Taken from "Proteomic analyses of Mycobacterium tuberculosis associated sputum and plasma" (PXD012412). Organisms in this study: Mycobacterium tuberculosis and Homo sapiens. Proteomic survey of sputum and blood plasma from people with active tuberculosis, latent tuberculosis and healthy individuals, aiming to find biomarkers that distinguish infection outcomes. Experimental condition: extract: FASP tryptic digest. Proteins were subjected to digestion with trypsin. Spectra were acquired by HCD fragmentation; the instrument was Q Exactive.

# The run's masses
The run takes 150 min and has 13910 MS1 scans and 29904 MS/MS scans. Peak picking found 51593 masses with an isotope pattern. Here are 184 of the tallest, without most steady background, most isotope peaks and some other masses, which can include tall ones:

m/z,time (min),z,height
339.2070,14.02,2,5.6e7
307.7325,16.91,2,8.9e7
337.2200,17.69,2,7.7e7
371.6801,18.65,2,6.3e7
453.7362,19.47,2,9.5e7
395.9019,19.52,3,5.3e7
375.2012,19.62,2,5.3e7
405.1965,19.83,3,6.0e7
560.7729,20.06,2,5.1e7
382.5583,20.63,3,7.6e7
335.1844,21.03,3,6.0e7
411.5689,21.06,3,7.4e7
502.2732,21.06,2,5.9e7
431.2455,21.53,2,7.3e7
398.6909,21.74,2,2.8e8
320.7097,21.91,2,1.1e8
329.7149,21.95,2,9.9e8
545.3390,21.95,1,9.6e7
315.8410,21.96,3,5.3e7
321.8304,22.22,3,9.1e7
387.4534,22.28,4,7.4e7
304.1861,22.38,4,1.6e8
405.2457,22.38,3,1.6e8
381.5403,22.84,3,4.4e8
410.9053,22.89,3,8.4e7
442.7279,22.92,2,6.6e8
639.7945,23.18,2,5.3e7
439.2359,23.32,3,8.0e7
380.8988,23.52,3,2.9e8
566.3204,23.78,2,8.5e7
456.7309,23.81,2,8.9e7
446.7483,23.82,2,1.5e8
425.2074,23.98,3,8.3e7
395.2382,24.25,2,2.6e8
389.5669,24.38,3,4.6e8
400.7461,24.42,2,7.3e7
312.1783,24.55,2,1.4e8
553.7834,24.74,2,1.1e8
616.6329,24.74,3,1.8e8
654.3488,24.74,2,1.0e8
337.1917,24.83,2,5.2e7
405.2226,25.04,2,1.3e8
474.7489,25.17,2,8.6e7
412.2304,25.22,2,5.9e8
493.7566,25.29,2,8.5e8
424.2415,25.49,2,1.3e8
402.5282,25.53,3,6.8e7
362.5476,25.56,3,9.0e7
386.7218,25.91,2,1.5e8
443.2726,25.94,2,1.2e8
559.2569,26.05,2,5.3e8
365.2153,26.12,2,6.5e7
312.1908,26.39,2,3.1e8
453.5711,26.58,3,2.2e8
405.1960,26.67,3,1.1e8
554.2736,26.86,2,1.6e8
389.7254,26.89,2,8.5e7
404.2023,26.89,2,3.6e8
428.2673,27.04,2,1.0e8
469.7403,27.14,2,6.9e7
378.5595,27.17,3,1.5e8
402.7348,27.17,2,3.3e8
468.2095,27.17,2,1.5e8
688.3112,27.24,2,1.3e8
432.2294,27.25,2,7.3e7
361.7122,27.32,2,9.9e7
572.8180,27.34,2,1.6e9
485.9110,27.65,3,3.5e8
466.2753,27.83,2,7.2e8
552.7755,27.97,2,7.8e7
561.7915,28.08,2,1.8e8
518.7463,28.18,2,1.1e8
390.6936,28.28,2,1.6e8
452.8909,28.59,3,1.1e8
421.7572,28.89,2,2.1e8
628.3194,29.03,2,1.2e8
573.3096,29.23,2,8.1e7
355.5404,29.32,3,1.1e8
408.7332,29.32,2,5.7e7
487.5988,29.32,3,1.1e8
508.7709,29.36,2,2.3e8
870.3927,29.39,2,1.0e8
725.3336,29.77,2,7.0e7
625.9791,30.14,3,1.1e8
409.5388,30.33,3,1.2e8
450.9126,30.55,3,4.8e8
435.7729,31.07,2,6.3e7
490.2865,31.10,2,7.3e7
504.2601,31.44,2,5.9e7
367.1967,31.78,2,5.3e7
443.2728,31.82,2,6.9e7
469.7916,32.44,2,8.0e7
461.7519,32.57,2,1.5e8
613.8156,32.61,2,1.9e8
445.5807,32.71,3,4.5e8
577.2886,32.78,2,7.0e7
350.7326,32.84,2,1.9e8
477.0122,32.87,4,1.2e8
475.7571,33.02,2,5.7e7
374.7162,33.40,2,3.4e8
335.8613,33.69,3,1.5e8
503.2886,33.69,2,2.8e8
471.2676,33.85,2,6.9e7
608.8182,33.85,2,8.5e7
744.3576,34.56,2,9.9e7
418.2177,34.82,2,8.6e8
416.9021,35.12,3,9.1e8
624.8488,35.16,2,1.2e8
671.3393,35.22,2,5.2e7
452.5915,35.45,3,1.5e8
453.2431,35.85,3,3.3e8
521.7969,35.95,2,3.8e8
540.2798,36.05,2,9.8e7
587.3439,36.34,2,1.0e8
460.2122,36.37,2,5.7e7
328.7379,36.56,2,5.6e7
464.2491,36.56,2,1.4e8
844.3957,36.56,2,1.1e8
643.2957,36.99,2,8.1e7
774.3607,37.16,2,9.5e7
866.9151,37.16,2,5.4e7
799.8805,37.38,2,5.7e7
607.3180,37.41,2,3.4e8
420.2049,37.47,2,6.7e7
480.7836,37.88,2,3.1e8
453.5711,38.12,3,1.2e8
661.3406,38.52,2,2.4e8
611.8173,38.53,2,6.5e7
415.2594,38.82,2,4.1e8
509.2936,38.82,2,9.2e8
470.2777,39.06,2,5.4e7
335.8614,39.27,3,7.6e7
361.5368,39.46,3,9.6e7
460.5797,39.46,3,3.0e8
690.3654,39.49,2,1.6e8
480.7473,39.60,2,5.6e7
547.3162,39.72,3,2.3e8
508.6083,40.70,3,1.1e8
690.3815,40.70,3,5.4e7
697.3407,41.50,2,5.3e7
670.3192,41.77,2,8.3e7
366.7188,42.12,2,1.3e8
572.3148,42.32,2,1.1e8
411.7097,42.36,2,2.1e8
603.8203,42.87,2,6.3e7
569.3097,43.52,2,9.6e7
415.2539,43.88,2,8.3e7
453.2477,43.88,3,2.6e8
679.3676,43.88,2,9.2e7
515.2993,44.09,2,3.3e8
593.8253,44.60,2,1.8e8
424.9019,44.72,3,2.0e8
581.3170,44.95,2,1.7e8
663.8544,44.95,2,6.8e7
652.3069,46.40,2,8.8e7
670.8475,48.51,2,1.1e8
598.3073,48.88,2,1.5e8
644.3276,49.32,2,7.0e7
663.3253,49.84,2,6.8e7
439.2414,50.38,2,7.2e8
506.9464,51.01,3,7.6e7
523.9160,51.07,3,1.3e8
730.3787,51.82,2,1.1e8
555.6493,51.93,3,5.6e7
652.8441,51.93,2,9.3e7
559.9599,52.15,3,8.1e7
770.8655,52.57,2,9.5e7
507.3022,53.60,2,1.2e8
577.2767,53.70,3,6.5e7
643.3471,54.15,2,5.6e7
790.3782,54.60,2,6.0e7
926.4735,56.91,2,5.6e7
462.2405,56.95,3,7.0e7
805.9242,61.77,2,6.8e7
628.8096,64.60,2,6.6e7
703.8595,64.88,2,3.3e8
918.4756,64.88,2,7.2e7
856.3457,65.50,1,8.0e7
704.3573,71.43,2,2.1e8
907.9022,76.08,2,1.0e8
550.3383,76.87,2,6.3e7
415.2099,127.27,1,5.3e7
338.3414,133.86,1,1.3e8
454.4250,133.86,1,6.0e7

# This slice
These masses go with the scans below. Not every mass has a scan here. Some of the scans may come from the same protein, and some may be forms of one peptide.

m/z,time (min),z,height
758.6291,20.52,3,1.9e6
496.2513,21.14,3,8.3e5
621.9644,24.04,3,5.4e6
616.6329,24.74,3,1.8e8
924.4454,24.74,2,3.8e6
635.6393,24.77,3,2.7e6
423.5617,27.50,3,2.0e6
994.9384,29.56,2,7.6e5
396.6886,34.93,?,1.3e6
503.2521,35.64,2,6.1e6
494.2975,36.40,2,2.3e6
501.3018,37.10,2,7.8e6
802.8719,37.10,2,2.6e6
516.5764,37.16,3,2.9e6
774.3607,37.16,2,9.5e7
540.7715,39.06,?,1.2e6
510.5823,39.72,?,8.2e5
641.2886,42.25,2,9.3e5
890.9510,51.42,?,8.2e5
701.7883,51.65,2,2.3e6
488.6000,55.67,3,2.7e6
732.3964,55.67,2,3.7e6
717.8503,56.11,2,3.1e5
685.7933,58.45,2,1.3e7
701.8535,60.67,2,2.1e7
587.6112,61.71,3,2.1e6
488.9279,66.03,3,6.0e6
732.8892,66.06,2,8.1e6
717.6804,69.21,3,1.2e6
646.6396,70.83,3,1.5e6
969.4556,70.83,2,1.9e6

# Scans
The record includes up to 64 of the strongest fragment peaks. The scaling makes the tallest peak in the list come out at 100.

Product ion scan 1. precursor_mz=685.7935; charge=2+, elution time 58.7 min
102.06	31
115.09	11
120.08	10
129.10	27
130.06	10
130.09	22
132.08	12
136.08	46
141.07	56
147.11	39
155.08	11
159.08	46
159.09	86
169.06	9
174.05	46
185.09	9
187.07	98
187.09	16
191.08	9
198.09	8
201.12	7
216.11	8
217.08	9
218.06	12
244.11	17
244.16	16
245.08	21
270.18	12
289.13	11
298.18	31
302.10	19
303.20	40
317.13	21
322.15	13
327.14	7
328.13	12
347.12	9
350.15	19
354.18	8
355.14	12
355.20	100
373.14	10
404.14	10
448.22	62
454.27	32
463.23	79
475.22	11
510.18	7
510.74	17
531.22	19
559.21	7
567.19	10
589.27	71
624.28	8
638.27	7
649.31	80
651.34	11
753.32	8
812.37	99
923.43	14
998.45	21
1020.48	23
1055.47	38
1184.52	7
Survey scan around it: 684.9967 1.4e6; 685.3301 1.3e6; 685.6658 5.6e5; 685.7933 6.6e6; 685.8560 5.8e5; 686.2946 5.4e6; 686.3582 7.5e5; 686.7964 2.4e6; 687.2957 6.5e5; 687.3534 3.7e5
Peptide call: ADEGWYWC(+57.02)GVK [near certain]
Source protein: Polymeric immunoglobulin receptor (PIGR, P01833)
Matched peaks: 147.11 -> y(1) +K, 303.20 -> y(3) +GV, 463.23 -> y(4) +C(+57.02), 649.31 -> y(5) +W, 812.37 -> y(6) +Y, 998.45 -> y(7) +W, 1055.47 -> y(8) +G, 1184.52 -> y(9) +E, 187.07 -> b(2) +AD, 559.21 -> b(5) +EGW, 129.10 -> y(1)-H2O, 130.09 -> y(1)-NH3, 169.06 -> b(2)-H2O, 159.08 -> a(2), 531.22 -> a(5), 216.11 -> int GW-CO, 217.08 -> int DE-CO, 218.06 -> int C(+57.02)G, 244.11 -> int GW, 245.08 -> int DE, 302.10 -> int DEG, 317.13 -> int C(+57.02)GV, 322.15 -> int WY-CO, 347.12 -> int WC(+57.02), 350.15 -> int WY, 404.14 -> int WC(+57.02)G, 510.18 -> int YWC(+57.02), 102.06 -> imm. E, 136.08 -> imm. Y, 159.09 -> imm. W

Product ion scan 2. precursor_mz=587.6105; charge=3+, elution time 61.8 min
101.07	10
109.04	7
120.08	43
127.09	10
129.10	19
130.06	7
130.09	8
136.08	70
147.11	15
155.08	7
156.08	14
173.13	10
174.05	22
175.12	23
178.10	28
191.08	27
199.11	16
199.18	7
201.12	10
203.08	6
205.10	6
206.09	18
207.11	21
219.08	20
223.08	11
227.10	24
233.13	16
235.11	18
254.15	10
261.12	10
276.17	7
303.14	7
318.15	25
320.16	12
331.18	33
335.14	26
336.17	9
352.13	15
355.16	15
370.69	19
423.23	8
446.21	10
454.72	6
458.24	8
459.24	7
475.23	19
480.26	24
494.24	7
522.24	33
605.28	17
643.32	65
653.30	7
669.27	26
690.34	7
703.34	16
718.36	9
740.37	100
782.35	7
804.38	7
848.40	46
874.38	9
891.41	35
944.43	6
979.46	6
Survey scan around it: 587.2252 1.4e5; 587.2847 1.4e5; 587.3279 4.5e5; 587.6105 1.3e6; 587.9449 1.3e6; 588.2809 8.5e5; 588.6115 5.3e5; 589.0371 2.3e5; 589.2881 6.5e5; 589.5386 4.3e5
Peptide call: QSTDRPTDRESAGDPK isolated at M+1 [toss-up]
Source protein: Leucine-rich repeat transmembrane protein CCDC168 (CCDC168, Q8NDH2), if the peptide is right
Matched peaks: 147.11 -> y(1) +K, 703.34 -> y(7), 129.10 -> y(1)-H2O, 130.09 -> y(1)-NH3, 101.07 -> a(1)

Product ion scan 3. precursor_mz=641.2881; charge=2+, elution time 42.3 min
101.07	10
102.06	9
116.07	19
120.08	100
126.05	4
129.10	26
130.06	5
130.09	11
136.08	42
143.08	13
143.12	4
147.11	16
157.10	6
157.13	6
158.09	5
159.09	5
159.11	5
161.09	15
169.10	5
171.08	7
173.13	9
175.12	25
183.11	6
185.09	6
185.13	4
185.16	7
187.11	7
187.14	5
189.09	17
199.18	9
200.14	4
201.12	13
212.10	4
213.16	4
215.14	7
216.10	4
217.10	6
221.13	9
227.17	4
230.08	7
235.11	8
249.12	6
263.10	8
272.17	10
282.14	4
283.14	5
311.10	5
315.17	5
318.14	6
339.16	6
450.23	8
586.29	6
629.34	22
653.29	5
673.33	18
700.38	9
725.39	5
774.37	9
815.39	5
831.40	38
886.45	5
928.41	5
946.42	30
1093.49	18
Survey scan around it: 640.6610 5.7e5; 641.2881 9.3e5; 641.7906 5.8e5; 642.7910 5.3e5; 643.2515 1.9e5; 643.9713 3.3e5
Peptide call: STFDGTSYTFR [near certain]
Source protein: Mucin-5B (MUC5B, Q9HC84)
Matched peaks: 175.12 -> y(1) +R, 586.29 -> y(4) +YTF, 673.33 -> y(5) +S, 774.37 -> y(6) +T, 831.40 -> y(7) +G, 946.42 -> y(8) +D, 1093.49 -> y(9) +F, 189.09 -> b(2) +ST, 158.09 -> y(1)-NH3, 928.41 -> y(8)-H2O, 171.08 -> b(2)-H2O, 318.14 -> b(3)-H2O, 161.09 -> a(2), 221.13 -> int TF-CO, 235.11 -> int FD-CO, 249.12 -> int TF, 263.10 -> int FD, 120.08 -> imm. F, 136.08 -> imm. Y

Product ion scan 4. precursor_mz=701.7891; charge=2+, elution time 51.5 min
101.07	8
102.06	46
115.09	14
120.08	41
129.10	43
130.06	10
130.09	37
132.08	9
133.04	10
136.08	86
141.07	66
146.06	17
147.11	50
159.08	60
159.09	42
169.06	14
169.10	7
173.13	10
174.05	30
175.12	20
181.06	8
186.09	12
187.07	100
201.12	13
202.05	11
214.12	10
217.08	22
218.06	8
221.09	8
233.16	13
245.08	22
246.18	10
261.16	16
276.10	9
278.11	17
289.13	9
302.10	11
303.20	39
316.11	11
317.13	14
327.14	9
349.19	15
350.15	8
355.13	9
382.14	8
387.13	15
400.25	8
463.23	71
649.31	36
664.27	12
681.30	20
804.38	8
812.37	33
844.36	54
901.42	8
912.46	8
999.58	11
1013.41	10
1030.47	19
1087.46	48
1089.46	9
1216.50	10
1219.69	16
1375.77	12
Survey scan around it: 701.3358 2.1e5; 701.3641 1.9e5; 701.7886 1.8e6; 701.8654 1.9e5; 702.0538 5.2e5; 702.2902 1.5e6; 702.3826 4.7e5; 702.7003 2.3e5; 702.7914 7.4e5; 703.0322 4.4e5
Compared with scan 1, this peptide measures about 31.99 Da heavier. Shared peaks include that scan's b(2), y(1), y(3) and y(4). Shifted by that mass: scan 1's y(5) to 681.30, y(6) to 844.36, y(8) to 1087.46, y(9) to 1216.50.
Peptide call: ADEGWYW(+31.99)C(+57.02)GVK [toss-up] or ADEGW(+31.99)YWC(+57.02)GVK [long shot]
Same sequence; the site is what is uncertain.
Source protein: Polymeric immunoglobulin receptor (PIGR, P01833)
Matched peaks (top candidate): 147.11 -> y(1) +K, 246.18 -> y(2) +V, 303.20 -> y(3) +G, 463.23 -> y(4) +C(+57.02), 681.30 -> y(5) +W(+31.99), 844.36 -> y(6) +Y, 1087.46 -> y(8) +GW, 1216.50 -> y(9) +E, 187.07 -> b(2) +AD, 316.11 -> b(3) +E, 129.10 -> y(1)-H2O, 130.09 -> y(1)-NH3, 664.27 -> y(5)-NH3, 1013.41 -> y(7)-NH3, 169.06 -> b(2)-H2O, 159.08 -> a(2), 217.08 -> int DE-CO, 218.06 -> int C(+57.02)G, 245.08 -> int DE, 302.10 -> int DEG, 317.13 -> int C(+57.02)GV, 350.15 -> int WY, 382.14 -> int YW(+31.99), 102.06 -> imm. E, 133.04 -> imm. C(cam), 136.08 -> imm. Y, 159.09 -> imm. W

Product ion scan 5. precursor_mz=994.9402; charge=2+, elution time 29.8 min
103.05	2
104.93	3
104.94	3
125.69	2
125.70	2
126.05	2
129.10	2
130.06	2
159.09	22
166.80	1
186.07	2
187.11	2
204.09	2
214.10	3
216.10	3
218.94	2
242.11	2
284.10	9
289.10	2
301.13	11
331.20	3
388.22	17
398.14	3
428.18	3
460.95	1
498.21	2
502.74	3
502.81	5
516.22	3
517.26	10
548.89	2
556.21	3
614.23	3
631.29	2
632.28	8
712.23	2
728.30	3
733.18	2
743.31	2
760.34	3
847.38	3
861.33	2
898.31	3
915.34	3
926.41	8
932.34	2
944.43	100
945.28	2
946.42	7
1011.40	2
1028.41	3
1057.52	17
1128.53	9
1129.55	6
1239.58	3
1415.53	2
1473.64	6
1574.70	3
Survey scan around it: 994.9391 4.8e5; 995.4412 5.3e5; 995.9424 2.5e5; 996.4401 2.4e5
Peptide call: WNNTGC(+57.02)QALPSQDEGPSK [near certain]
Source protein: Polymeric immunoglobulin receptor (PIGR, P01833)
Matched peaks: 331.20 -> y(3) +PSK, 388.22 -> y(4) +G, 517.26 -> y(5) +E, 632.28 -> y(6) +D, 760.34 -> y(7) +Q, 847.38 -> y(8) +S, 944.43 -> y(9) +P, 1057.52 -> y(10) +L, 1128.53 -> y(11) +A, 1473.64 -> y(14) +GC(+57.02)Q, 1574.70 -> y(15) +T, 301.13 -> b(2) +WN, 516.22 -> b(4) +NT, 861.33 -> b(7) +GC(+57.02)Q, 129.10 -> y(1)-H2O, 743.31 -> y(7)-NH3, 926.41 -> y(9)-H2O, 1239.58 -> y(12)-NH3, 284.10 -> b(2)-NH3, 398.14 -> b(3)-NH3, 498.21 -> b(4)-H2O, 556.21 -> b(5)-NH3, 915.34 -> b(8)-NH3, 1028.41 -> b(9)-NH3, 216.10 -> int NT, 242.11 -> int GPS, 289.10 -> int C(+57.02)Q, 428.18 -> int PSQD, 614.23 -> int PSQDEG, 159.09 -> imm. W

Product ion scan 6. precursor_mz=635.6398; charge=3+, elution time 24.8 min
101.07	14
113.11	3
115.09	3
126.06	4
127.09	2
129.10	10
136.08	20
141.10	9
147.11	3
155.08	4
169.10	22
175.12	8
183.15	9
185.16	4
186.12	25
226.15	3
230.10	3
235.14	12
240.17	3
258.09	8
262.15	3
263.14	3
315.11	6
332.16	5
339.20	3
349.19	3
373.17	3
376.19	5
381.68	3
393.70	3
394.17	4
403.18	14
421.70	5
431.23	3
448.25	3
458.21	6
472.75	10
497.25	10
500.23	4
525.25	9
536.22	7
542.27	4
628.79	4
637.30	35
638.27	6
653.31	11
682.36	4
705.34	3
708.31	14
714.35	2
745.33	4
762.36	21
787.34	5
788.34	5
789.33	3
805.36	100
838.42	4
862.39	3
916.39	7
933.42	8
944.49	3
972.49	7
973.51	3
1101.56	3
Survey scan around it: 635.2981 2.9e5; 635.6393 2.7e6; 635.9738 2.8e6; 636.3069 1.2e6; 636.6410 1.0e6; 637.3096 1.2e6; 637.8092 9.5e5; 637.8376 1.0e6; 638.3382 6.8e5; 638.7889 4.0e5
Peptide call: VYK(+57.02)PC(+57.02)GPIQPATC(+57.02)NSR [toss-up] or (+57.02)-VYKPC(+57.02)GPIQPATC(+57.02)NSR [long shot]
Same sequence; the site is what is uncertain.
Source protein: Mucin-5B (MUC5B, Q9HC84)
Matched peaks (top candidate): 175.12 -> y(1) +R, 262.15 -> y(2) +S, 376.19 -> y(3) +N, 536.22 -> y(4) +C(+57.02), 708.31 -> y(6) +AT, 805.36 -> y(7) +P, 403.18 -> y(7)++, 933.42 -> y(8) +Q, 263.14 -> b(2) +VY, 448.25 -> b(3) +K(+57.02), 705.34 -> b(5) +PC(+57.02), 762.36 -> b(6) +G, 381.68 -> b(6)++, 972.49 -> b(8) +PI, 787.34 -> y(7)-H2O, 788.34 -> y(7)-NH3, 394.17 -> y(7)-H2O++, 916.39 -> y(8)-NH3, 458.21 -> y(8)-H2O++, 431.23 -> b(3)-NH3, 745.33 -> b(6)-NH3, 373.17 -> b(6)-NH3++, 421.70 -> b(7)-NH3++, 542.27 -> b(9)-NH3++, 235.14 -> a(2), 127.09 -> int GP-CO, 141.10 -> int PA-CO, 155.08 -> int GP, 169.10 -> int PA, 230.10 -> int PC(+57.02)-CO, 258.09 -> int PC(+57.02), 315.11 -> int PC(+57.02)G, 339.20 -> int PIQ, 349.19 -> int YK(+57.02), 500.23 -> int K(+57.02)PC(+57.02)G, 525.25 -> int PC(+57.02)GPI, 653.31 -> int PC(+57.02)GPIQ, 101.07 -> imm. Q, 136.08 -> imm. Y

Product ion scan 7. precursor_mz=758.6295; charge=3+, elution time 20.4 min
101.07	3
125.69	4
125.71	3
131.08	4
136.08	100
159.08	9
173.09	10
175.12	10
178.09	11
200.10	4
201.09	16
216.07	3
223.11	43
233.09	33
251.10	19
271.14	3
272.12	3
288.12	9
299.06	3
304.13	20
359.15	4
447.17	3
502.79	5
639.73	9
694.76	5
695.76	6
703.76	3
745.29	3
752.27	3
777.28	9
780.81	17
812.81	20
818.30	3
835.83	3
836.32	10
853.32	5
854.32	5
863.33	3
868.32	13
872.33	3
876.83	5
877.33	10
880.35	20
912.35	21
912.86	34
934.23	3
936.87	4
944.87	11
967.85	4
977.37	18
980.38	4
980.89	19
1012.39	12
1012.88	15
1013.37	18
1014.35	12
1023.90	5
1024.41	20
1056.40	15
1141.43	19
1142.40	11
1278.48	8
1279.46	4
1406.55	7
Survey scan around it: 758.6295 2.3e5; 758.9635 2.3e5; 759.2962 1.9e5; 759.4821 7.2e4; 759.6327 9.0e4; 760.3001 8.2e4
Peptide call: YSAEAQAM(+15.99)QHQC(+57.02)TC(+57.02)C(+57.02)QER [near certain]
Source protein: Mucin-5B (MUC5B, Q9HC84)
Matched peaks: 175.12 -> y(1) +R, 752.27 -> y(5), 853.32 -> y(6) +T, 1013.37 -> y(7) +C(+57.02), 1141.43 -> y(8) +Q, 1278.48 -> y(9) +H, 639.73 -> y(9)++, 1406.55 -> y(10) +Q, 703.76 -> y(10)++, 777.28 -> y(11)++ +M(+15.99), 812.81 -> y(12)++ +A, 876.83 -> y(13)++ +Q, 912.35 -> y(14)++ +A, 1012.39 -> y(16)++ +AE, 251.10 -> b(2) +YS, 288.12 -> y(4)-NH3++, 836.32 -> y(6)-NH3, 694.76 -> y(10)-H2O++, 745.29 -> y(11)-CH4SO++, 780.81 -> y(12)-CH4SO++, 868.32 -> y(13)-NH3++, 880.35 -> y(14)-CH4SO++, 233.09 -> b(2)-H2O, 304.13 -> b(3)-H2O, 223.11 -> a(2), 131.08 -> int SA-CO, 159.08 -> int SA, 173.09 -> int AE-CO, 200.10 -> int AQ, 201.09 -> int AE, 271.14 -> int AQA, 272.12 -> int AEA, 359.15 -> int SAEA, 101.07 -> imm. Q, 136.08 -> imm. Y, 912.86 -> y(14)++ 13C

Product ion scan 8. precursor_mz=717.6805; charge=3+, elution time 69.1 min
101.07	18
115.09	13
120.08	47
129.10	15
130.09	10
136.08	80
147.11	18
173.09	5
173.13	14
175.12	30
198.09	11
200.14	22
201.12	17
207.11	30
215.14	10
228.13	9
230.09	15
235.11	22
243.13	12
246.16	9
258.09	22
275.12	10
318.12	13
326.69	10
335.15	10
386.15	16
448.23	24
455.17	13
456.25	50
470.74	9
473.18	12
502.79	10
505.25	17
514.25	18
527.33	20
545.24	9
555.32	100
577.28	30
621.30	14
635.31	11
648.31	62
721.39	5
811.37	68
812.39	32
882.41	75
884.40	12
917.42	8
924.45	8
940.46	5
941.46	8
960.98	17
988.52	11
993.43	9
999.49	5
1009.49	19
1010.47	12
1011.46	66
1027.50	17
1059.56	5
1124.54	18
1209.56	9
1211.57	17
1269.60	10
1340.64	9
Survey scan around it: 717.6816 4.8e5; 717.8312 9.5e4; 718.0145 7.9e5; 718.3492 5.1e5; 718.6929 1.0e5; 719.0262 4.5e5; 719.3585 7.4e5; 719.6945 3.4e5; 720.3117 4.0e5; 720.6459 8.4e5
Peptide call: GRLEVPC(+57.02)QSLEAYAELC(+57.02)R [near certain]
Source protein: Mucin-5B (MUC5B, Q9HC84)
Matched peaks: 175.12 -> y(1) +R, 335.15 -> y(2) +C(+57.02), 448.23 -> y(3) +L, 577.28 -> y(4) +E, 648.31 -> y(5) +A, 811.37 -> y(6) +Y, 882.41 -> y(7) +A, 1011.46 -> y(8) +E, 1124.54 -> y(9) +L, 1211.57 -> y(10) +S, 456.25 -> b(4), 555.32 -> b(5) +V, 326.69 -> b(6)++ +P, 940.46 -> b(8) +C(+57.02)Q, 470.74 -> b(8)++, 1027.50 -> b(9) +S, 514.25 -> b(9)++, 635.31 -> b(11)++ +LE, 1340.64 -> b(12) +A, 318.12 -> y(2)-NH3, 993.43 -> y(8)-H2O, 1009.49 -> b(9)-H2O, 1010.47 -> b(9)-NH3, 505.25 -> b(9)-H2O++, 527.33 -> a(5), 173.13 -> int SL-CO, 201.12 -> int SL, 207.11 -> int AY-CO, 215.14 -> int LE-CO, 230.09 -> int PC(+57.02)-CO, 235.11 -> int AY, 243.13 -> int LE, 258.09 -> int PC(+57.02), 386.15 -> int PC(+57.02)Q, 473.18 -> int PC(+57.02)QS, 101.07 -> imm. Q, 136.08 -> imm. Y

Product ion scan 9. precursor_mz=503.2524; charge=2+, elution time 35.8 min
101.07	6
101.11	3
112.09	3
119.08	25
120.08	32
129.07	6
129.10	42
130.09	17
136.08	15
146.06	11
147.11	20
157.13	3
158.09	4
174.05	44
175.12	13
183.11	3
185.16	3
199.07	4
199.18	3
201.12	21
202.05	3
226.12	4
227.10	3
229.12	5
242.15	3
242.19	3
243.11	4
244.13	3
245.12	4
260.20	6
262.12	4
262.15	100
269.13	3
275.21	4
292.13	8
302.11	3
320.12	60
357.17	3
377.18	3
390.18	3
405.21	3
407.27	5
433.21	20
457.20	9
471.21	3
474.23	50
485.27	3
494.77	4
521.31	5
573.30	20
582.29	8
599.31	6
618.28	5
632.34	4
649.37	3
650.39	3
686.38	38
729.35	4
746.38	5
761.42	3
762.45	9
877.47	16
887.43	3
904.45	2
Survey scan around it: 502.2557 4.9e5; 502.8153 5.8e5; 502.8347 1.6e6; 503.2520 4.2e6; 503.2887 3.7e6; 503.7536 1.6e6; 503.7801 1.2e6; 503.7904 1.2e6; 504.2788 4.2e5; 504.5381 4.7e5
Peptide call: TW(+31.99)LVPDSR [very likely]
Source protein: Mucin-5B (MUC5B, Q9HC84)
Matched peaks: 175.12 -> y(1) +R, 262.15 -> y(2) +S, 377.18 -> y(3) +D, 474.23 -> y(4) +P, 573.30 -> y(5) +V, 686.38 -> y(6) +L, 904.45 -> y(7) +W(+31.99), 320.12 -> b(2) +TW(+31.99), 433.21 -> b(3) +L, 158.09 -> y(1)-NH3, 245.12 -> y(2)-NH3, 457.20 -> y(4)-NH3, 302.11 -> b(2)-H2O, 292.13 -> a(2), 405.21 -> a(3), 112.09 -> imm. R-NH3

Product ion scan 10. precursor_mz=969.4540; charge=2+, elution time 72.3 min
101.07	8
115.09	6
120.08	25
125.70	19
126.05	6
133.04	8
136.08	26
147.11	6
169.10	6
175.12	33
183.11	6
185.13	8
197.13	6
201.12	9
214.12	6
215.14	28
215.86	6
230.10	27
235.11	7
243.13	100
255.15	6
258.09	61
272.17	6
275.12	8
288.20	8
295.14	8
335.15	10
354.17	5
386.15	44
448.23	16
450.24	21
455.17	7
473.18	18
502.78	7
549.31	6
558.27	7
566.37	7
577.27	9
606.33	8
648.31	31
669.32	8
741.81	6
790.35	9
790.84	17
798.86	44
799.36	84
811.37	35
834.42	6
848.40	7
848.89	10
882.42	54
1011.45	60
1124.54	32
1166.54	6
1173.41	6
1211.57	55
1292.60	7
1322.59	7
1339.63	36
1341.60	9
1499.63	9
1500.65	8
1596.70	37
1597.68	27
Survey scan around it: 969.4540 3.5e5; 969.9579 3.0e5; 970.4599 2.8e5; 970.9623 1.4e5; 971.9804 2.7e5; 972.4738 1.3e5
Relative to scan 8, the neutral mass is about 213.13 Da lighter. Recurring here: that scan's y(3), y(4), y(5), y(6), y(7), y(8), y(9) and y(10). Shifted by that mass: scan 8's b(4) to 243.13 (b(2) here).
Peptide call: LEVPC(+57.02)QSLEAYAELC(+57.02)R [near certain]
Source protein: Mucin-5B (MUC5B, Q9HC84)
Matched peaks: 175.12 -> y(1) +R, 335.15 -> y(2) +C(+57.02), 448.23 -> y(3) +L, 577.27 -> y(4) +E, 648.31 -> y(5) +A, 811.37 -> y(6) +Y, 882.42 -> y(7) +A, 1011.45 -> y(8) +E, 1124.54 -> y(9) +L, 1211.57 -> y(10) +S, 1339.63 -> y(11) +Q, 1596.70 -> y(13) +PC(+57.02), 798.86 -> y(13)++, 848.40 -> y(14)++ +V, 243.13 -> b(2) +LE, 1322.59 -> y(11)-NH3, 741.81 -> y(12)-NH3++, 790.35 -> y(13)-NH3++, 215.14 -> a(2), 183.11 -> int SL-H2O, 197.13 -> int VP, 201.12 -> int SL, 230.10 -> int PC(+57.02)-CO, 235.11 -> int AY, 258.09 -> int PC(+57.02), 386.15 -> int PC(+57.02)Q, 473.18 -> int PC(+57.02)QS, 101.07 -> imm. Q, 133.04 -> imm. C(cam), 136.08 -> imm. Y, 799.36 -> y(13)++ 13C

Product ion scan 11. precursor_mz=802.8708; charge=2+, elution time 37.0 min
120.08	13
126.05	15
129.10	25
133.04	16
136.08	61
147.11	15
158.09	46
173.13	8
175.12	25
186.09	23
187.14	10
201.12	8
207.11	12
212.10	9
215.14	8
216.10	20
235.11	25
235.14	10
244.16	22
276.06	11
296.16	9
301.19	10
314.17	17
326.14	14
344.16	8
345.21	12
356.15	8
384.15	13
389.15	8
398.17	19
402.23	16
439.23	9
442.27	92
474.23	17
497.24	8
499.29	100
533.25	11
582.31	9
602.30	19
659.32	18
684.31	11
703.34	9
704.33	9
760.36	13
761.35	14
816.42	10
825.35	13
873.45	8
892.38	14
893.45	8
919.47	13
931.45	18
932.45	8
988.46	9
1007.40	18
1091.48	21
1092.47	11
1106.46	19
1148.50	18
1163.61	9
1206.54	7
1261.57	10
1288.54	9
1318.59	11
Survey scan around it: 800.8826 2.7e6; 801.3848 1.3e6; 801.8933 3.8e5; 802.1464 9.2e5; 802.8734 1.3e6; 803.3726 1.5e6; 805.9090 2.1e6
Peptide call: unidentified

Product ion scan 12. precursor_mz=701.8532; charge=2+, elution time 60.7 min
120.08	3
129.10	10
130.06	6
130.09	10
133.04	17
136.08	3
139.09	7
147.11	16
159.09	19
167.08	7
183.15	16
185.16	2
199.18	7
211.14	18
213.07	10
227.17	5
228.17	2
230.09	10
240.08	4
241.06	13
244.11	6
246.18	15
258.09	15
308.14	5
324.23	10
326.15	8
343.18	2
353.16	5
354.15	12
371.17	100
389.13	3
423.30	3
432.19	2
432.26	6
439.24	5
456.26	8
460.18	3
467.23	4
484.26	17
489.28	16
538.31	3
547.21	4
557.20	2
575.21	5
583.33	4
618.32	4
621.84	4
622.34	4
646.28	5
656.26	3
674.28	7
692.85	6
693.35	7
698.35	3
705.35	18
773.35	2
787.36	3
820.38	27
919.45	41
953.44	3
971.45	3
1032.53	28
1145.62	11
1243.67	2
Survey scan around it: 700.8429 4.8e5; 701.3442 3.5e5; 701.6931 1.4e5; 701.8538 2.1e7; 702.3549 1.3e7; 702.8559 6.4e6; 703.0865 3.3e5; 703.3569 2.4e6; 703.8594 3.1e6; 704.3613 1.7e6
Peptide call: C(+57.02)PLLVDSEGWVK [near certain]
Source protein: Polymeric immunoglobulin receptor (PIGR, P01833)
Matched peaks: 147.11 -> y(1) +K, 246.18 -> y(2) +V, 432.26 -> y(3) +W, 489.28 -> y(4) +G, 618.32 -> y(5) +E, 705.35 -> y(6) +S, 820.38 -> y(7) +D, 919.45 -> y(8) +V, 1032.53 -> y(9) +L, 1145.62 -> y(10) +L, 621.84 -> y(11)++ +P, 258.09 -> b(2) +C(+57.02)P, 371.17 -> b(3) +L, 484.26 -> b(4) +L, 698.35 -> b(6) +VD, 971.45 -> b(9) +SEG, 129.10 -> y(1)-H2O, 130.09 -> y(1)-NH3, 228.17 -> y(2)-H2O, 240.08 -> b(2)-H2O, 353.16 -> b(3)-H2O, 953.44 -> b(9)-H2O, 133.04 -> a(1), 230.09 -> a(2), 343.18 -> a(3), 456.26 -> a(4), 692.85 -> precursor-H2O++, 183.15 -> int PL-CO, 199.18 -> int LL-CO, 211.14 -> int PL, 227.17 -> int LL, 244.11 -> int GW, 324.23 -> int PLL, 389.13 -> int DSEG, 423.30 -> int PLLV, 460.18 -> int SEGW, 159.09 -> imm. W, 622.34 -> y(11)++ 13C, 693.35 -> precursor-H2O++ 13C

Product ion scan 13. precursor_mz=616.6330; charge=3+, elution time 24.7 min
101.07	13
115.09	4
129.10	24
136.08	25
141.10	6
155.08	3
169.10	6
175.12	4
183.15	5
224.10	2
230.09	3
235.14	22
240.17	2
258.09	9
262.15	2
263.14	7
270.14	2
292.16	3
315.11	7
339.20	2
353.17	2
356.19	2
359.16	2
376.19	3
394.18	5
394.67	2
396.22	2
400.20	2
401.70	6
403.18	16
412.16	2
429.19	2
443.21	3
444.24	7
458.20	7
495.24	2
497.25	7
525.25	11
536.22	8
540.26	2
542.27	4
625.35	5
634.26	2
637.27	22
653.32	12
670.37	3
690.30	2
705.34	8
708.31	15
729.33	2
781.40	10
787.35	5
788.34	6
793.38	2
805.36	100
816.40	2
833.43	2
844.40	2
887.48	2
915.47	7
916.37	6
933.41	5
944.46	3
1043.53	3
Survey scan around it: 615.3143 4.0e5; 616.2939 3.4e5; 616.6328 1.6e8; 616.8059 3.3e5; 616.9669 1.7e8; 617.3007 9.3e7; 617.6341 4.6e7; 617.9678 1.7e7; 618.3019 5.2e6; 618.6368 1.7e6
Peptide call: VYKPC(+57.02)GPIQPATC(+57.02)NSR [near certain]
Source protein: Mucin-5B (MUC5B, Q9HC84)
Matched peaks: 175.12 -> y(1) +R, 262.15 -> y(2) +S, 376.19 -> y(3) +N, 536.22 -> y(4) +C(+57.02), 637.27 -> y(5) +T, 708.31 -> y(6) +A, 805.36 -> y(7) +P, 403.18 -> y(7)++, 933.41 -> y(8) +Q, 729.33 -> y(13)++, 793.38 -> y(14)++ +K, 263.14 -> b(2) +VY, 705.34 -> b(6), 353.17 -> b(6)++, 401.70 -> b(7)++ +P, 915.47 -> b(8) +I, 1043.53 -> b(9) +Q, 359.16 -> y(3)-NH3, 690.30 -> y(6)-H2O, 787.35 -> y(7)-H2O, 394.18 -> y(7)-H2O++, 394.67 -> y(7)-NH3++, 458.20 -> y(8)-H2O++, 235.14 -> a(2), 887.48 -> a(8), 141.10 -> int PA-CO, 155.08 -> int GP, 169.10 -> int PA, 230.09 -> int PC(+57.02)-CO, 258.09 -> int PC(+57.02), 270.14 -> int PAT, 292.16 -> int YK, 315.11 -> int PC(+57.02)G, 339.20 -> int PIQ, 396.22 -> int GPIQ, 412.16 -> int PC(+57.02)GP, 443.21 -> int KPC(+57.02)G, 525.25 -> int PC(+57.02)GPI, 101.07 -> imm. Q, 136.08 -> imm. Y

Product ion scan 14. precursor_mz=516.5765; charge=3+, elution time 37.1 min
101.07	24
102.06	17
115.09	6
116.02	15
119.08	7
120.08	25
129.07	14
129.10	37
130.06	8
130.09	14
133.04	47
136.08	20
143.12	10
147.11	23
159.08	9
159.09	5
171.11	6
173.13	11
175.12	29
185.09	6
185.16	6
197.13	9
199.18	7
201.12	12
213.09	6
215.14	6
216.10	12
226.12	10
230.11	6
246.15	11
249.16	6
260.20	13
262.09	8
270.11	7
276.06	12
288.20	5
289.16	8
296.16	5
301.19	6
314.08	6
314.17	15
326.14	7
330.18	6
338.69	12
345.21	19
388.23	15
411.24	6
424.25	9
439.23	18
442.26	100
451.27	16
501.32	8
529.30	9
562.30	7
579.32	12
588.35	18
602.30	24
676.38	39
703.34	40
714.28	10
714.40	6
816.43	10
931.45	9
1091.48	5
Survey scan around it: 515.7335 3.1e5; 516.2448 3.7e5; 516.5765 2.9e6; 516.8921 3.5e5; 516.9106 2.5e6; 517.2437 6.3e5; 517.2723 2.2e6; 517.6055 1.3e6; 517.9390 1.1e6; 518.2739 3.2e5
Peptide call: GATGGLC(+57.02)DLTC(+57.02)PPTK [near certain]
Source protein: Mucin-5B (MUC5B, Q9HC84)
Matched peaks: 147.11 -> y(1) +K, 345.21 -> y(3) +PT, 442.26 -> y(4) +P, 602.30 -> y(5) +C(+57.02), 703.34 -> y(6) +T, 816.43 -> y(7) +L, 931.45 -> y(8) +D, 1091.48 -> y(9) +C(+57.02), 129.07 -> b(2) +GA, 230.11 -> b(3) +T, 129.10 -> y(1)-H2O, 130.09 -> y(1)-NH3, 424.25 -> y(4)-H2O, 439.23 -> b(6)-H2O, 714.28 -> b(8)-H2O, 101.07 -> a(2), 216.10 -> int TGG, 296.16 -> int PPT, 133.04 -> imm. C(cam)

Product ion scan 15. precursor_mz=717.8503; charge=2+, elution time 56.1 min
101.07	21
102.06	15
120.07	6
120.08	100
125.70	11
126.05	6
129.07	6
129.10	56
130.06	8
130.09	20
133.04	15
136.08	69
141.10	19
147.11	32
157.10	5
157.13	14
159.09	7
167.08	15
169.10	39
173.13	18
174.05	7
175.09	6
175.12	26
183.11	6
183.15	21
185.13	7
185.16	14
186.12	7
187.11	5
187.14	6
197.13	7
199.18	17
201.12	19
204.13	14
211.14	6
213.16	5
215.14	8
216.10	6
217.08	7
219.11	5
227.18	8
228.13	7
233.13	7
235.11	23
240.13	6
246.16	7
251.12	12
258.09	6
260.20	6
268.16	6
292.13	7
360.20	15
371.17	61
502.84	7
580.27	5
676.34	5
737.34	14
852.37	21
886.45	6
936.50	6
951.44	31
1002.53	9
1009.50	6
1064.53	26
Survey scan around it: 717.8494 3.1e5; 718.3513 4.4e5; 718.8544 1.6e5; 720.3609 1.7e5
Compared with scan 12, this peptide measures about 31.99 Da heavier. Recurring here: scan 12's b(2), b(3) and y(1). Shifted by that mass: that scan's y(6) to 737.34, y(7) to 852.37, y(8) to 951.44, y(9) to 1064.53.
Peptide call: C(+57.02)PLLVDSEGW(+31.99)VK [very likely]
Source protein: Polymeric immunoglobulin receptor (PIGR, P01833)
Matched peaks: 147.11 -> y(1) +K, 737.34 -> y(6), 852.37 -> y(7) +D, 951.44 -> y(8) +V, 1064.53 -> y(9) +L, 258.09 -> b(2) +C(+57.02)P, 371.17 -> b(3) +L, 129.10 -> y(1)-H2O, 130.09 -> y(1)-NH3, 133.04 -> a(1), 102.06 -> imm. E, 159.09 -> imm. W

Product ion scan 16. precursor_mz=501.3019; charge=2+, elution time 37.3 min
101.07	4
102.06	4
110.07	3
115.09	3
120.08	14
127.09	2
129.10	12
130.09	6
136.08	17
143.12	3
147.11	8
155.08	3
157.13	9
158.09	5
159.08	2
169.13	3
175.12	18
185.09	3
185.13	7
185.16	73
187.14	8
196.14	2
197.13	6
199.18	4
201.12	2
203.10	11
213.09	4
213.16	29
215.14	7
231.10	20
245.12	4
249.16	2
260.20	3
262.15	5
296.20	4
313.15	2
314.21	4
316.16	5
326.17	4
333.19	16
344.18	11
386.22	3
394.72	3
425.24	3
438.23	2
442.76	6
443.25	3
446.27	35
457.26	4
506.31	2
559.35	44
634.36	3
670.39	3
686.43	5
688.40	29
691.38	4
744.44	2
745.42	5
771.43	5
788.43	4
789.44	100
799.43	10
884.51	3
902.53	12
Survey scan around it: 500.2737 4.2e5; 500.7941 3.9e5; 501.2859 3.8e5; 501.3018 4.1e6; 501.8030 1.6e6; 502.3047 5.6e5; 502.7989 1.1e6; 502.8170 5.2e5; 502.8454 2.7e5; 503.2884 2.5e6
Peptide call: VLTEIIASR [near certain]
Source protein: Annexin A5 (ANXA5, P08758)
Matched peaks: 175.12 -> y(1) +R, 262.15 -> y(2) +S, 333.19 -> y(3) +A, 446.27 -> y(4) +I, 559.35 -> y(5) +I, 688.40 -> y(6) +E, 789.44 -> y(7) +T, 902.53 -> y(8) +L, 213.16 -> b(2) +VL, 314.21 -> b(3) +T, 443.25 -> b(4) +E, 158.09 -> y(1)-NH3, 245.12 -> y(2)-NH3, 316.16 -> y(3)-NH3, 670.39 -> y(6)-H2O, 771.43 -> y(7)-H2O, 386.22 -> y(7)-H2O++, 884.51 -> y(8)-H2O, 442.76 -> y(8)-H2O++, 296.20 -> b(3)-H2O, 425.24 -> b(4)-H2O, 185.16 -> a(2), 157.13 -> int IA-CO, 159.08 -> int AS, 185.13 -> int IA, 187.14 -> int LT-CO, 197.13 -> int LT-H2O, 203.10 -> int TE-CO, 213.09 -> int TE-H2O, 215.14 -> int LT, 231.10 -> int TE, 326.17 -> int LTE-H2O, 344.18 -> int LTE, 457.26 -> int LTEI, 102.06 -> imm. E

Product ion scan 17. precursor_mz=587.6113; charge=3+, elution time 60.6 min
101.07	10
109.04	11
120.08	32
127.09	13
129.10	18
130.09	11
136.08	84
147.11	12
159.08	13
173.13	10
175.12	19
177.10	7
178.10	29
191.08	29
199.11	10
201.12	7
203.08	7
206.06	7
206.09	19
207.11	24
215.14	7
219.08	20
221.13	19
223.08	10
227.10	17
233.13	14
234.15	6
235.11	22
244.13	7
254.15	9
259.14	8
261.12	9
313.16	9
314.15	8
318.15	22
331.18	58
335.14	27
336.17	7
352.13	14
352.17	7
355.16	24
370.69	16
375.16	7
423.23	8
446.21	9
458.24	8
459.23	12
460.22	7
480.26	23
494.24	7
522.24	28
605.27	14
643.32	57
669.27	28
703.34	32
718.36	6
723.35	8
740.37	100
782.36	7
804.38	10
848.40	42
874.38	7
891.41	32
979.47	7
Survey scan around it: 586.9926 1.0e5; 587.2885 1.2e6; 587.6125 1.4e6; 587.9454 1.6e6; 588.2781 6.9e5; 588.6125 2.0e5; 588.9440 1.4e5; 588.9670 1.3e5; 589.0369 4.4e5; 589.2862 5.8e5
Peptide call: unassigned

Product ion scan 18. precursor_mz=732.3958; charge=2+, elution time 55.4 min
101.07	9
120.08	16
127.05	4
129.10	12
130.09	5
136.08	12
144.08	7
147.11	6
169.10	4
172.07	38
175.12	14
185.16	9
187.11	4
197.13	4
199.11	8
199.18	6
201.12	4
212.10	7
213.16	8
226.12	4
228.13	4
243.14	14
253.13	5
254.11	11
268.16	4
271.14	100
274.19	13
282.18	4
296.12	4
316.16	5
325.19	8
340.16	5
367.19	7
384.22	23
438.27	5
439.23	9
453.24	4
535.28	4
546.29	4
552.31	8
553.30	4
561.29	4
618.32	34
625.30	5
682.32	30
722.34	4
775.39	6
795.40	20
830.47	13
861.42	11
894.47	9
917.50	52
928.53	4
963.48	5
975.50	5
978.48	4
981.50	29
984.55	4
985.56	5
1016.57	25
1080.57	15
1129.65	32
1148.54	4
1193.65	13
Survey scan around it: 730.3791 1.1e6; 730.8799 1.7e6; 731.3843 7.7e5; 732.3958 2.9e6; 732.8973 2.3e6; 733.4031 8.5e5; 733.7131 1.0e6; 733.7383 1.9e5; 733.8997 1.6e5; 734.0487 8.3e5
Peptide call: NGVLVSVLGTTTM(+15.99)R [near certain]
Source protein: Mucin-5B (MUC5B, Q9HC84)
Matched peaks: 175.12 -> y(1) +R, 625.30 -> y(5), 682.32 -> y(6) +G, 795.40 -> y(7) +L, 894.47 -> y(8) +V, 981.50 -> y(9) +S, 1080.57 -> y(10) +V, 1193.65 -> y(11) +L, 172.07 -> b(2) +NG, 271.14 -> b(3) +V, 384.22 -> b(4) +L, 618.32 -> y(6)-CH4SO, 830.47 -> y(8)-CH4SO, 439.23 -> y(8)-NH3++, 917.50 -> y(9)-CH4SO, 1016.57 -> y(10)-CH4SO, 1129.65 -> y(11)-CH4SO, 253.13 -> b(3)-H2O, 254.11 -> b(3)-NH3, 367.19 -> b(4)-NH3, 552.31 -> b(6)-H2O, 144.08 -> a(2), 243.14 -> a(3), 169.10 -> int VS-H2O, 185.16 -> int VL-CO, 187.11 -> int VS, 213.16 -> int VL

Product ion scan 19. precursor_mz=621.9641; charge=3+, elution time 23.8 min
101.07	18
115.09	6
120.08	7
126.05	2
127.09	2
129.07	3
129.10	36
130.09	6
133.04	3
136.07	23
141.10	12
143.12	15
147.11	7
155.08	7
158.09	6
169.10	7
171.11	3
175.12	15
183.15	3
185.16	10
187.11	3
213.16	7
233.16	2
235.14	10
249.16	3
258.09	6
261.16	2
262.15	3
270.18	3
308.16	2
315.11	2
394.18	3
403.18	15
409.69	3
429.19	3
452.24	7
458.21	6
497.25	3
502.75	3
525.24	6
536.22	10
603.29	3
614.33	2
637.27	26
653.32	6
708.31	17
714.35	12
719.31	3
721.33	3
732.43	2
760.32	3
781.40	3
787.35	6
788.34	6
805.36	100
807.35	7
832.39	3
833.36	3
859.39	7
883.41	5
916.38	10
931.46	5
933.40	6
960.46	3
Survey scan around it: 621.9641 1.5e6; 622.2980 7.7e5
Compared with scan 13, the neutral mass is about 15.99 Da heavier. Recurring here: that scan's y(1), y(2), y(4), y(5), y(6), y(7), y(7)++ and y(8). Moved by the same mass, divided by the ion's charge: scan 13's b(6) to 721.33, b(7)++ to 409.69, b(8) to 931.46.
Peptide call: VYKP(+15.99)C(+57.02)GPIQPATC(+57.02)NSR [likely]
Source protein: Mucin-5B (MUC5B, Q9HC84), if the peptide is right
Matched peaks: 175.12 -> y(1) +R, 262.15 -> y(2) +S, 536.22 -> y(4) +C(+57.02)N, 637.27 -> y(5) +T, 708.31 -> y(6) +A, 805.36 -> y(7) +P, 403.18 -> y(7)++, 933.40 -> y(8) +Q, 721.33 -> b(6), 409.69 -> b(7)++ +P, 931.46 -> b(8) +I, 158.09 -> y(1)-NH3, 787.35 -> y(7)-H2O, 394.18 -> y(7)-H2O++, 916.38 -> y(8)-NH3, 458.21 -> y(8)-H2O++, 235.14 -> a(2), 127.09 -> int GP-CO, 141.10 -> int PA-CO, 155.08 -> int GP, 169.10 -> int PA, 315.11 -> int C(+57.02)GP, 101.07 -> imm. Q, 133.04 -> imm. C(cam), 136.07 -> imm. Y

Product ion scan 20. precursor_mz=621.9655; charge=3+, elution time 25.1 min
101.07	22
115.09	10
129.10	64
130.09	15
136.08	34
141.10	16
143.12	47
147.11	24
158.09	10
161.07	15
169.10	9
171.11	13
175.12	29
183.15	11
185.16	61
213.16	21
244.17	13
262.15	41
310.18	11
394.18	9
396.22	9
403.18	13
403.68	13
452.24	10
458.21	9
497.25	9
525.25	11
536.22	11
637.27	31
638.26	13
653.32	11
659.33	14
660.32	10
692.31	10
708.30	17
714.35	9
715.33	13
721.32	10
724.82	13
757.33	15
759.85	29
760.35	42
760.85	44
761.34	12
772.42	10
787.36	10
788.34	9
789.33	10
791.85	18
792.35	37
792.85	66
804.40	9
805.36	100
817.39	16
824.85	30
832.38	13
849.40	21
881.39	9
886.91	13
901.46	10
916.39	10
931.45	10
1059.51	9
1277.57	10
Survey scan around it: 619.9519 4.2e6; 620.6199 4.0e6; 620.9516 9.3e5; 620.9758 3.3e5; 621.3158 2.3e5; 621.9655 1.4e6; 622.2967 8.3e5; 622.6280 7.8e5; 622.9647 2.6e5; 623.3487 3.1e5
Compared with scan 13, this peptide measures about 16.00 Da heavier. Recurring here: that scan's y(1), y(2), y(4), y(5), y(6), y(7) and y(7)++. Moved by the same mass: scan 13's b(6) to 721.32, b(8) to 931.45, b(9) to 1059.51.
Peptide call: VYKP(+15.99)C(+57.02)GPIQPATC(+57.02)NSR [toss-up] or VYKPC(+57.02)GP(+15.99)IQPATC(+57.02)NSR [long shot]
Same sequence; the site is what is uncertain.
Source protein: Mucin-5B (MUC5B, Q9HC84), if the peptide is right
Matched peaks (top candidate): 175.12 -> y(1) +R, 262.15 -> y(2) +S, 536.22 -> y(4) +C(+57.02)N, 637.27 -> y(5) +T, 708.30 -> y(6) +A, 805.36 -> y(7) +P, 403.18 -> y(7)++, 721.32 -> b(6), 931.45 -> b(8) +PI, 1059.51 -> b(9) +Q, 158.09 -> y(1)-NH3, 787.36 -> y(7)-H2O, 788.34 -> y(7)-NH3, 394.18 -> y(7)-H2O++, 916.39 -> y(8)-NH3, 458.21 -> y(8)-H2O++, 792.35 -> y(14)-H2O++, 792.85 -> y(14)-NH3++, 396.22 -> int GPIQ, 101.07 -> imm. Q, 136.08 -> imm. Y

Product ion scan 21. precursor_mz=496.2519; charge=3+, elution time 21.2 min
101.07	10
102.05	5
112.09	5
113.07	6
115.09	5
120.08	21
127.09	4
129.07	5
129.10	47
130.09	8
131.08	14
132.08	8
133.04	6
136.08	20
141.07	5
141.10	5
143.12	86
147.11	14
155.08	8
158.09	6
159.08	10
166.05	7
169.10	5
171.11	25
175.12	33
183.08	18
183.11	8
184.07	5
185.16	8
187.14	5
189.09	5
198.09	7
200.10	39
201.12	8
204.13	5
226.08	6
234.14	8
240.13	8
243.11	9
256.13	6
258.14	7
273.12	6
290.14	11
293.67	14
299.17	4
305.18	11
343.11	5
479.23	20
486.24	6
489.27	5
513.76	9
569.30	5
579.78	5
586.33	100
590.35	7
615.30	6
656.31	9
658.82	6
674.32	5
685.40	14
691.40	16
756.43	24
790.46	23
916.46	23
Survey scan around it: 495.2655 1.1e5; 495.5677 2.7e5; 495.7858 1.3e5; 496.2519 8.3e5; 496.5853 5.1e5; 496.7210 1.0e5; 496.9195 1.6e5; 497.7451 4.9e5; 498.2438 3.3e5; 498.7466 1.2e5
Peptide call: GLSANQC(+57.02)AVPAKDR [near certain]
Source protein: Trefoil factor 3 (TFF3, Q07654)
Matched peaks: 175.12 -> y(1) +R, 290.14 -> y(2) +D, 489.27 -> y(4) +AK, 586.33 -> y(5) +P, 293.67 -> y(5)++, 685.40 -> y(6) +V, 756.43 -> y(7) +A, 916.46 -> y(8) +C(+57.02), 579.78 -> y(10)++ +NQ, 615.30 -> y(11)++ +A, 658.82 -> y(12)++ +S, 171.11 -> b(2) +GL, 258.14 -> b(3) +S, 158.09 -> y(1)-NH3, 273.12 -> y(2)-NH3, 569.30 -> y(5)-NH3, 513.76 -> y(9)-H2O++, 240.13 -> b(3)-H2O, 143.12 -> a(2), 131.08 -> int SA-CO, 141.07 -> int SA-H2O, 141.10 -> int PA-CO, 159.08 -> int SA, 169.10 -> int PA, 183.11 -> int LS-H2O, 201.12 -> int LS, 243.11 -> int NQ, 101.07 -> imm. Q, 112.09 -> imm. R-NH3, 133.04 -> imm. C(cam)

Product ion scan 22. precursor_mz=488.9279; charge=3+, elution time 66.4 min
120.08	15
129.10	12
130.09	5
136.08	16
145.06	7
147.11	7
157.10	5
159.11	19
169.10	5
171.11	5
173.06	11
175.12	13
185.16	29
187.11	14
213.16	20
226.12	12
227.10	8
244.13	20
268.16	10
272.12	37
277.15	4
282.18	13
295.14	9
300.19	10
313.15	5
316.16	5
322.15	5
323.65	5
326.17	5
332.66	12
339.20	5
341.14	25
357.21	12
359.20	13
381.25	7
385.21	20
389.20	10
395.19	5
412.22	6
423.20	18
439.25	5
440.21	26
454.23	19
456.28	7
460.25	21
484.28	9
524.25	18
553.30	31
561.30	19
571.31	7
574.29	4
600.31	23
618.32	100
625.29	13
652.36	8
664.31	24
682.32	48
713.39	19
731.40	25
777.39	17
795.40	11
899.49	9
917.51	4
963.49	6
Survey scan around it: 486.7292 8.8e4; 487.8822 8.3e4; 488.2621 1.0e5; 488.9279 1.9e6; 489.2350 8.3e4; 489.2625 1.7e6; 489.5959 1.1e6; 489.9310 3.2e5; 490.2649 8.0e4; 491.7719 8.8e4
Compared with scan 18, this peptide measures about 0.98 Da heavier. Recurring here: scan 18's y(1), y(5), y(6) and y(7). Moved by the same mass: that scan's b(2) to 173.06, b(3) to 272.12, b(4) to 385.21.
Peptide call: N(+0.98)GVLVSVLGTTTM(+15.99)R [near certain]
Source protein: Mucin-5B (MUC5B, Q9HC84)
Matched peaks: 175.12 -> y(1) +R, 322.15 -> y(2) +M(+15.99), 423.20 -> y(3) +T, 524.25 -> y(4) +T, 625.29 -> y(5) +T, 313.15 -> y(5)++, 682.32 -> y(6) +G, 795.40 -> y(7) +L, 173.06 -> b(2) +N(+0.98)G, 272.12 -> b(3) +V, 385.21 -> b(4) +L, 484.28 -> b(5) +V, 571.31 -> b(6) +S, 359.20 -> y(3)-CH4SO, 460.25 -> y(4)-CH4SO, 561.30 -> y(5)-CH4SO, 618.32 -> y(6)-CH4SO, 664.31 -> y(6)-H2O, 332.66 -> y(6)-H2O++, 731.40 -> y(7)-CH4SO, 777.39 -> y(7)-H2O, 389.20 -> y(7)-H2O++, 963.49 -> y(9)-H2O, 553.30 -> b(6)-H2O, 652.36 -> b(7)-H2O, 145.06 -> a(2), 244.13 -> a(3), 357.21 -> a(4), 456.28 -> a(5), 282.18 -> int LVS-H2O, 300.19 -> int LVS

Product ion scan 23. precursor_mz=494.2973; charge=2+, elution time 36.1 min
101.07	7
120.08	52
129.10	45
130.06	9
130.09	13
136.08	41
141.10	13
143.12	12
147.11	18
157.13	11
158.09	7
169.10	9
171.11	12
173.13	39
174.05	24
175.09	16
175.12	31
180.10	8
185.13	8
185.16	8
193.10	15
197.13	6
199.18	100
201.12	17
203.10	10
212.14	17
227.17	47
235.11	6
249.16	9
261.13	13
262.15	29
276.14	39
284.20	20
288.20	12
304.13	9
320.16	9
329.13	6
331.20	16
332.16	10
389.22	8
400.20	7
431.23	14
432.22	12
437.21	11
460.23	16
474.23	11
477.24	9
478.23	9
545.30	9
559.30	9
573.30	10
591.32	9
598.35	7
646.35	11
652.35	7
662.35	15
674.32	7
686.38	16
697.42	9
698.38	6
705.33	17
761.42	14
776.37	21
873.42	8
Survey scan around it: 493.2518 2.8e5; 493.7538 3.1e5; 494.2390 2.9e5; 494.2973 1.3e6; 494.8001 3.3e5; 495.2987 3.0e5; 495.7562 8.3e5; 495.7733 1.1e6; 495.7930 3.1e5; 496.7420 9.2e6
Peptide call: LIVALM(+15.99)KPS [near certain]
Source protein: Annexin A5 (ANXA5, P08758)
Matched peaks: 203.10 -> y(2) +PS, 331.20 -> y(3) +K, 478.23 -> y(4) +M(+15.99), 591.32 -> y(5) +L, 662.35 -> y(6) +A, 761.42 -> y(7) +V, 227.17 -> b(2) +LI, 460.23 -> y(4)-H2O, 598.35 -> y(6)-CH4SO, 697.42 -> y(7)-CH4SO, 199.18 -> a(2), 284.20 -> int IVA, 332.16 -> int ALM(+15.99), 389.22 -> int LM(+15.99)K, 431.23 -> int VALM(+15.99)

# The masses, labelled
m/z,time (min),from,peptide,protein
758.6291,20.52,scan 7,YSAEAQAM(+15.99)QHQC(+57.02)TC(+57.02)C(+57.02)QER,MUC5B
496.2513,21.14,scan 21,GLSANQC(+57.02)AVPAKDR,TFF3
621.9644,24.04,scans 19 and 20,VYKP(+15.99)C(+57.02)GPIQPATC(+57.02)NSR (uncertain),"MUC5B, if the peptide is right"
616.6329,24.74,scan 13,VYKPC(+57.02)GPIQPATC(+57.02)NSR,MUC5B
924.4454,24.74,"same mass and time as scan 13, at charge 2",VYKPC(+57.02)GPIQPATC(+57.02)NSR,MUC5B
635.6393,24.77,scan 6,VYK(+57.02)PC(+57.02)GPIQPATC(+57.02)NSR (site uncertain),MUC5B
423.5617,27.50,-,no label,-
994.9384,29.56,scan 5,WNNTGC(+57.02)QALPSQDEGPSK,PIGR
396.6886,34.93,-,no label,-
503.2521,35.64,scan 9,TW(+31.99)LVPDSR,MUC5B
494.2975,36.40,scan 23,LIVALM(+15.99)KPS,ANXA5
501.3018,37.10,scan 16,VLTEIIASR,ANXA5
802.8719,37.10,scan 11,no label,-
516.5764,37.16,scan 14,GATGGLC(+57.02)DLTC(+57.02)PPTK,MUC5B
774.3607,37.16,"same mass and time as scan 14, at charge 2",GATGGLC(+57.02)DLTC(+57.02)PPTK,MUC5B
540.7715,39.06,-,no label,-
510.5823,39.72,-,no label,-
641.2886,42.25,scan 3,STFDGTSYTFR,MUC5B
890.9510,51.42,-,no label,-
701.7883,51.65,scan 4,ADEGWYW(+31.99)C(+57.02)GVK (site uncertain),PIGR
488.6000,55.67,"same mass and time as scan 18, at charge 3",NGVLVSVLGTTTM(+15.99)R,MUC5B
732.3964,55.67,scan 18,NGVLVSVLGTTTM(+15.99)R,MUC5B
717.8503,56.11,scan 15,C(+57.02)PLLVDSEGW(+31.99)VK,PIGR
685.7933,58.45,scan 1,ADEGWYWC(+57.02)GVK,PIGR
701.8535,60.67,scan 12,C(+57.02)PLLVDSEGWVK,PIGR
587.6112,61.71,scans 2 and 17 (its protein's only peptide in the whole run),QSTDRPTDRESAGDPK isolated at M+1 (uncertain),"CCDC168, if the peptide is right (rests on one peptide)"
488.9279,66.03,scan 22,N(+0.98)GVLVSVLGTTTM(+15.99)R,MUC5B
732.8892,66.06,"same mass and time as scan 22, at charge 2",N(+0.98)GVLVSVLGTTTM(+15.99)R,MUC5B
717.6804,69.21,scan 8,GRLEVPC(+57.02)QSLEAYAELC(+57.02)R,MUC5B
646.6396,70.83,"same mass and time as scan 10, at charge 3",LEVPC(+57.02)QSLEAYAELC(+57.02)R,MUC5B
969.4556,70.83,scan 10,LEVPC(+57.02)QSLEAYAELC(+57.02)R,MUC5B

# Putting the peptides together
- Scans 1, 4, 5, 12 and 15: 3 peptides of Polymeric immunoglobulin receptor (PIGR, P01833). These scans cover residues 395-406, 498-515 and 537-547 of its 764 residues.
- Scans 3, 6, 7, 8, 9, 10, 13, 14, 18 and 22: 8 peptides of Mucin-5B (MUC5B, Q9HC84). These scans cover residues 5084-5094, 5174-5187, 5249-5256, 5322-5339, 5349-5379 and 5691-5708 of its 5762 residues. Scans 19 and 20 may belong here too.
- Scans 16 and 23: 2 peptides of Annexin A5 (ANXA5, P08758). These scans cover residues 80-88 and 109-117 of its 320 residues.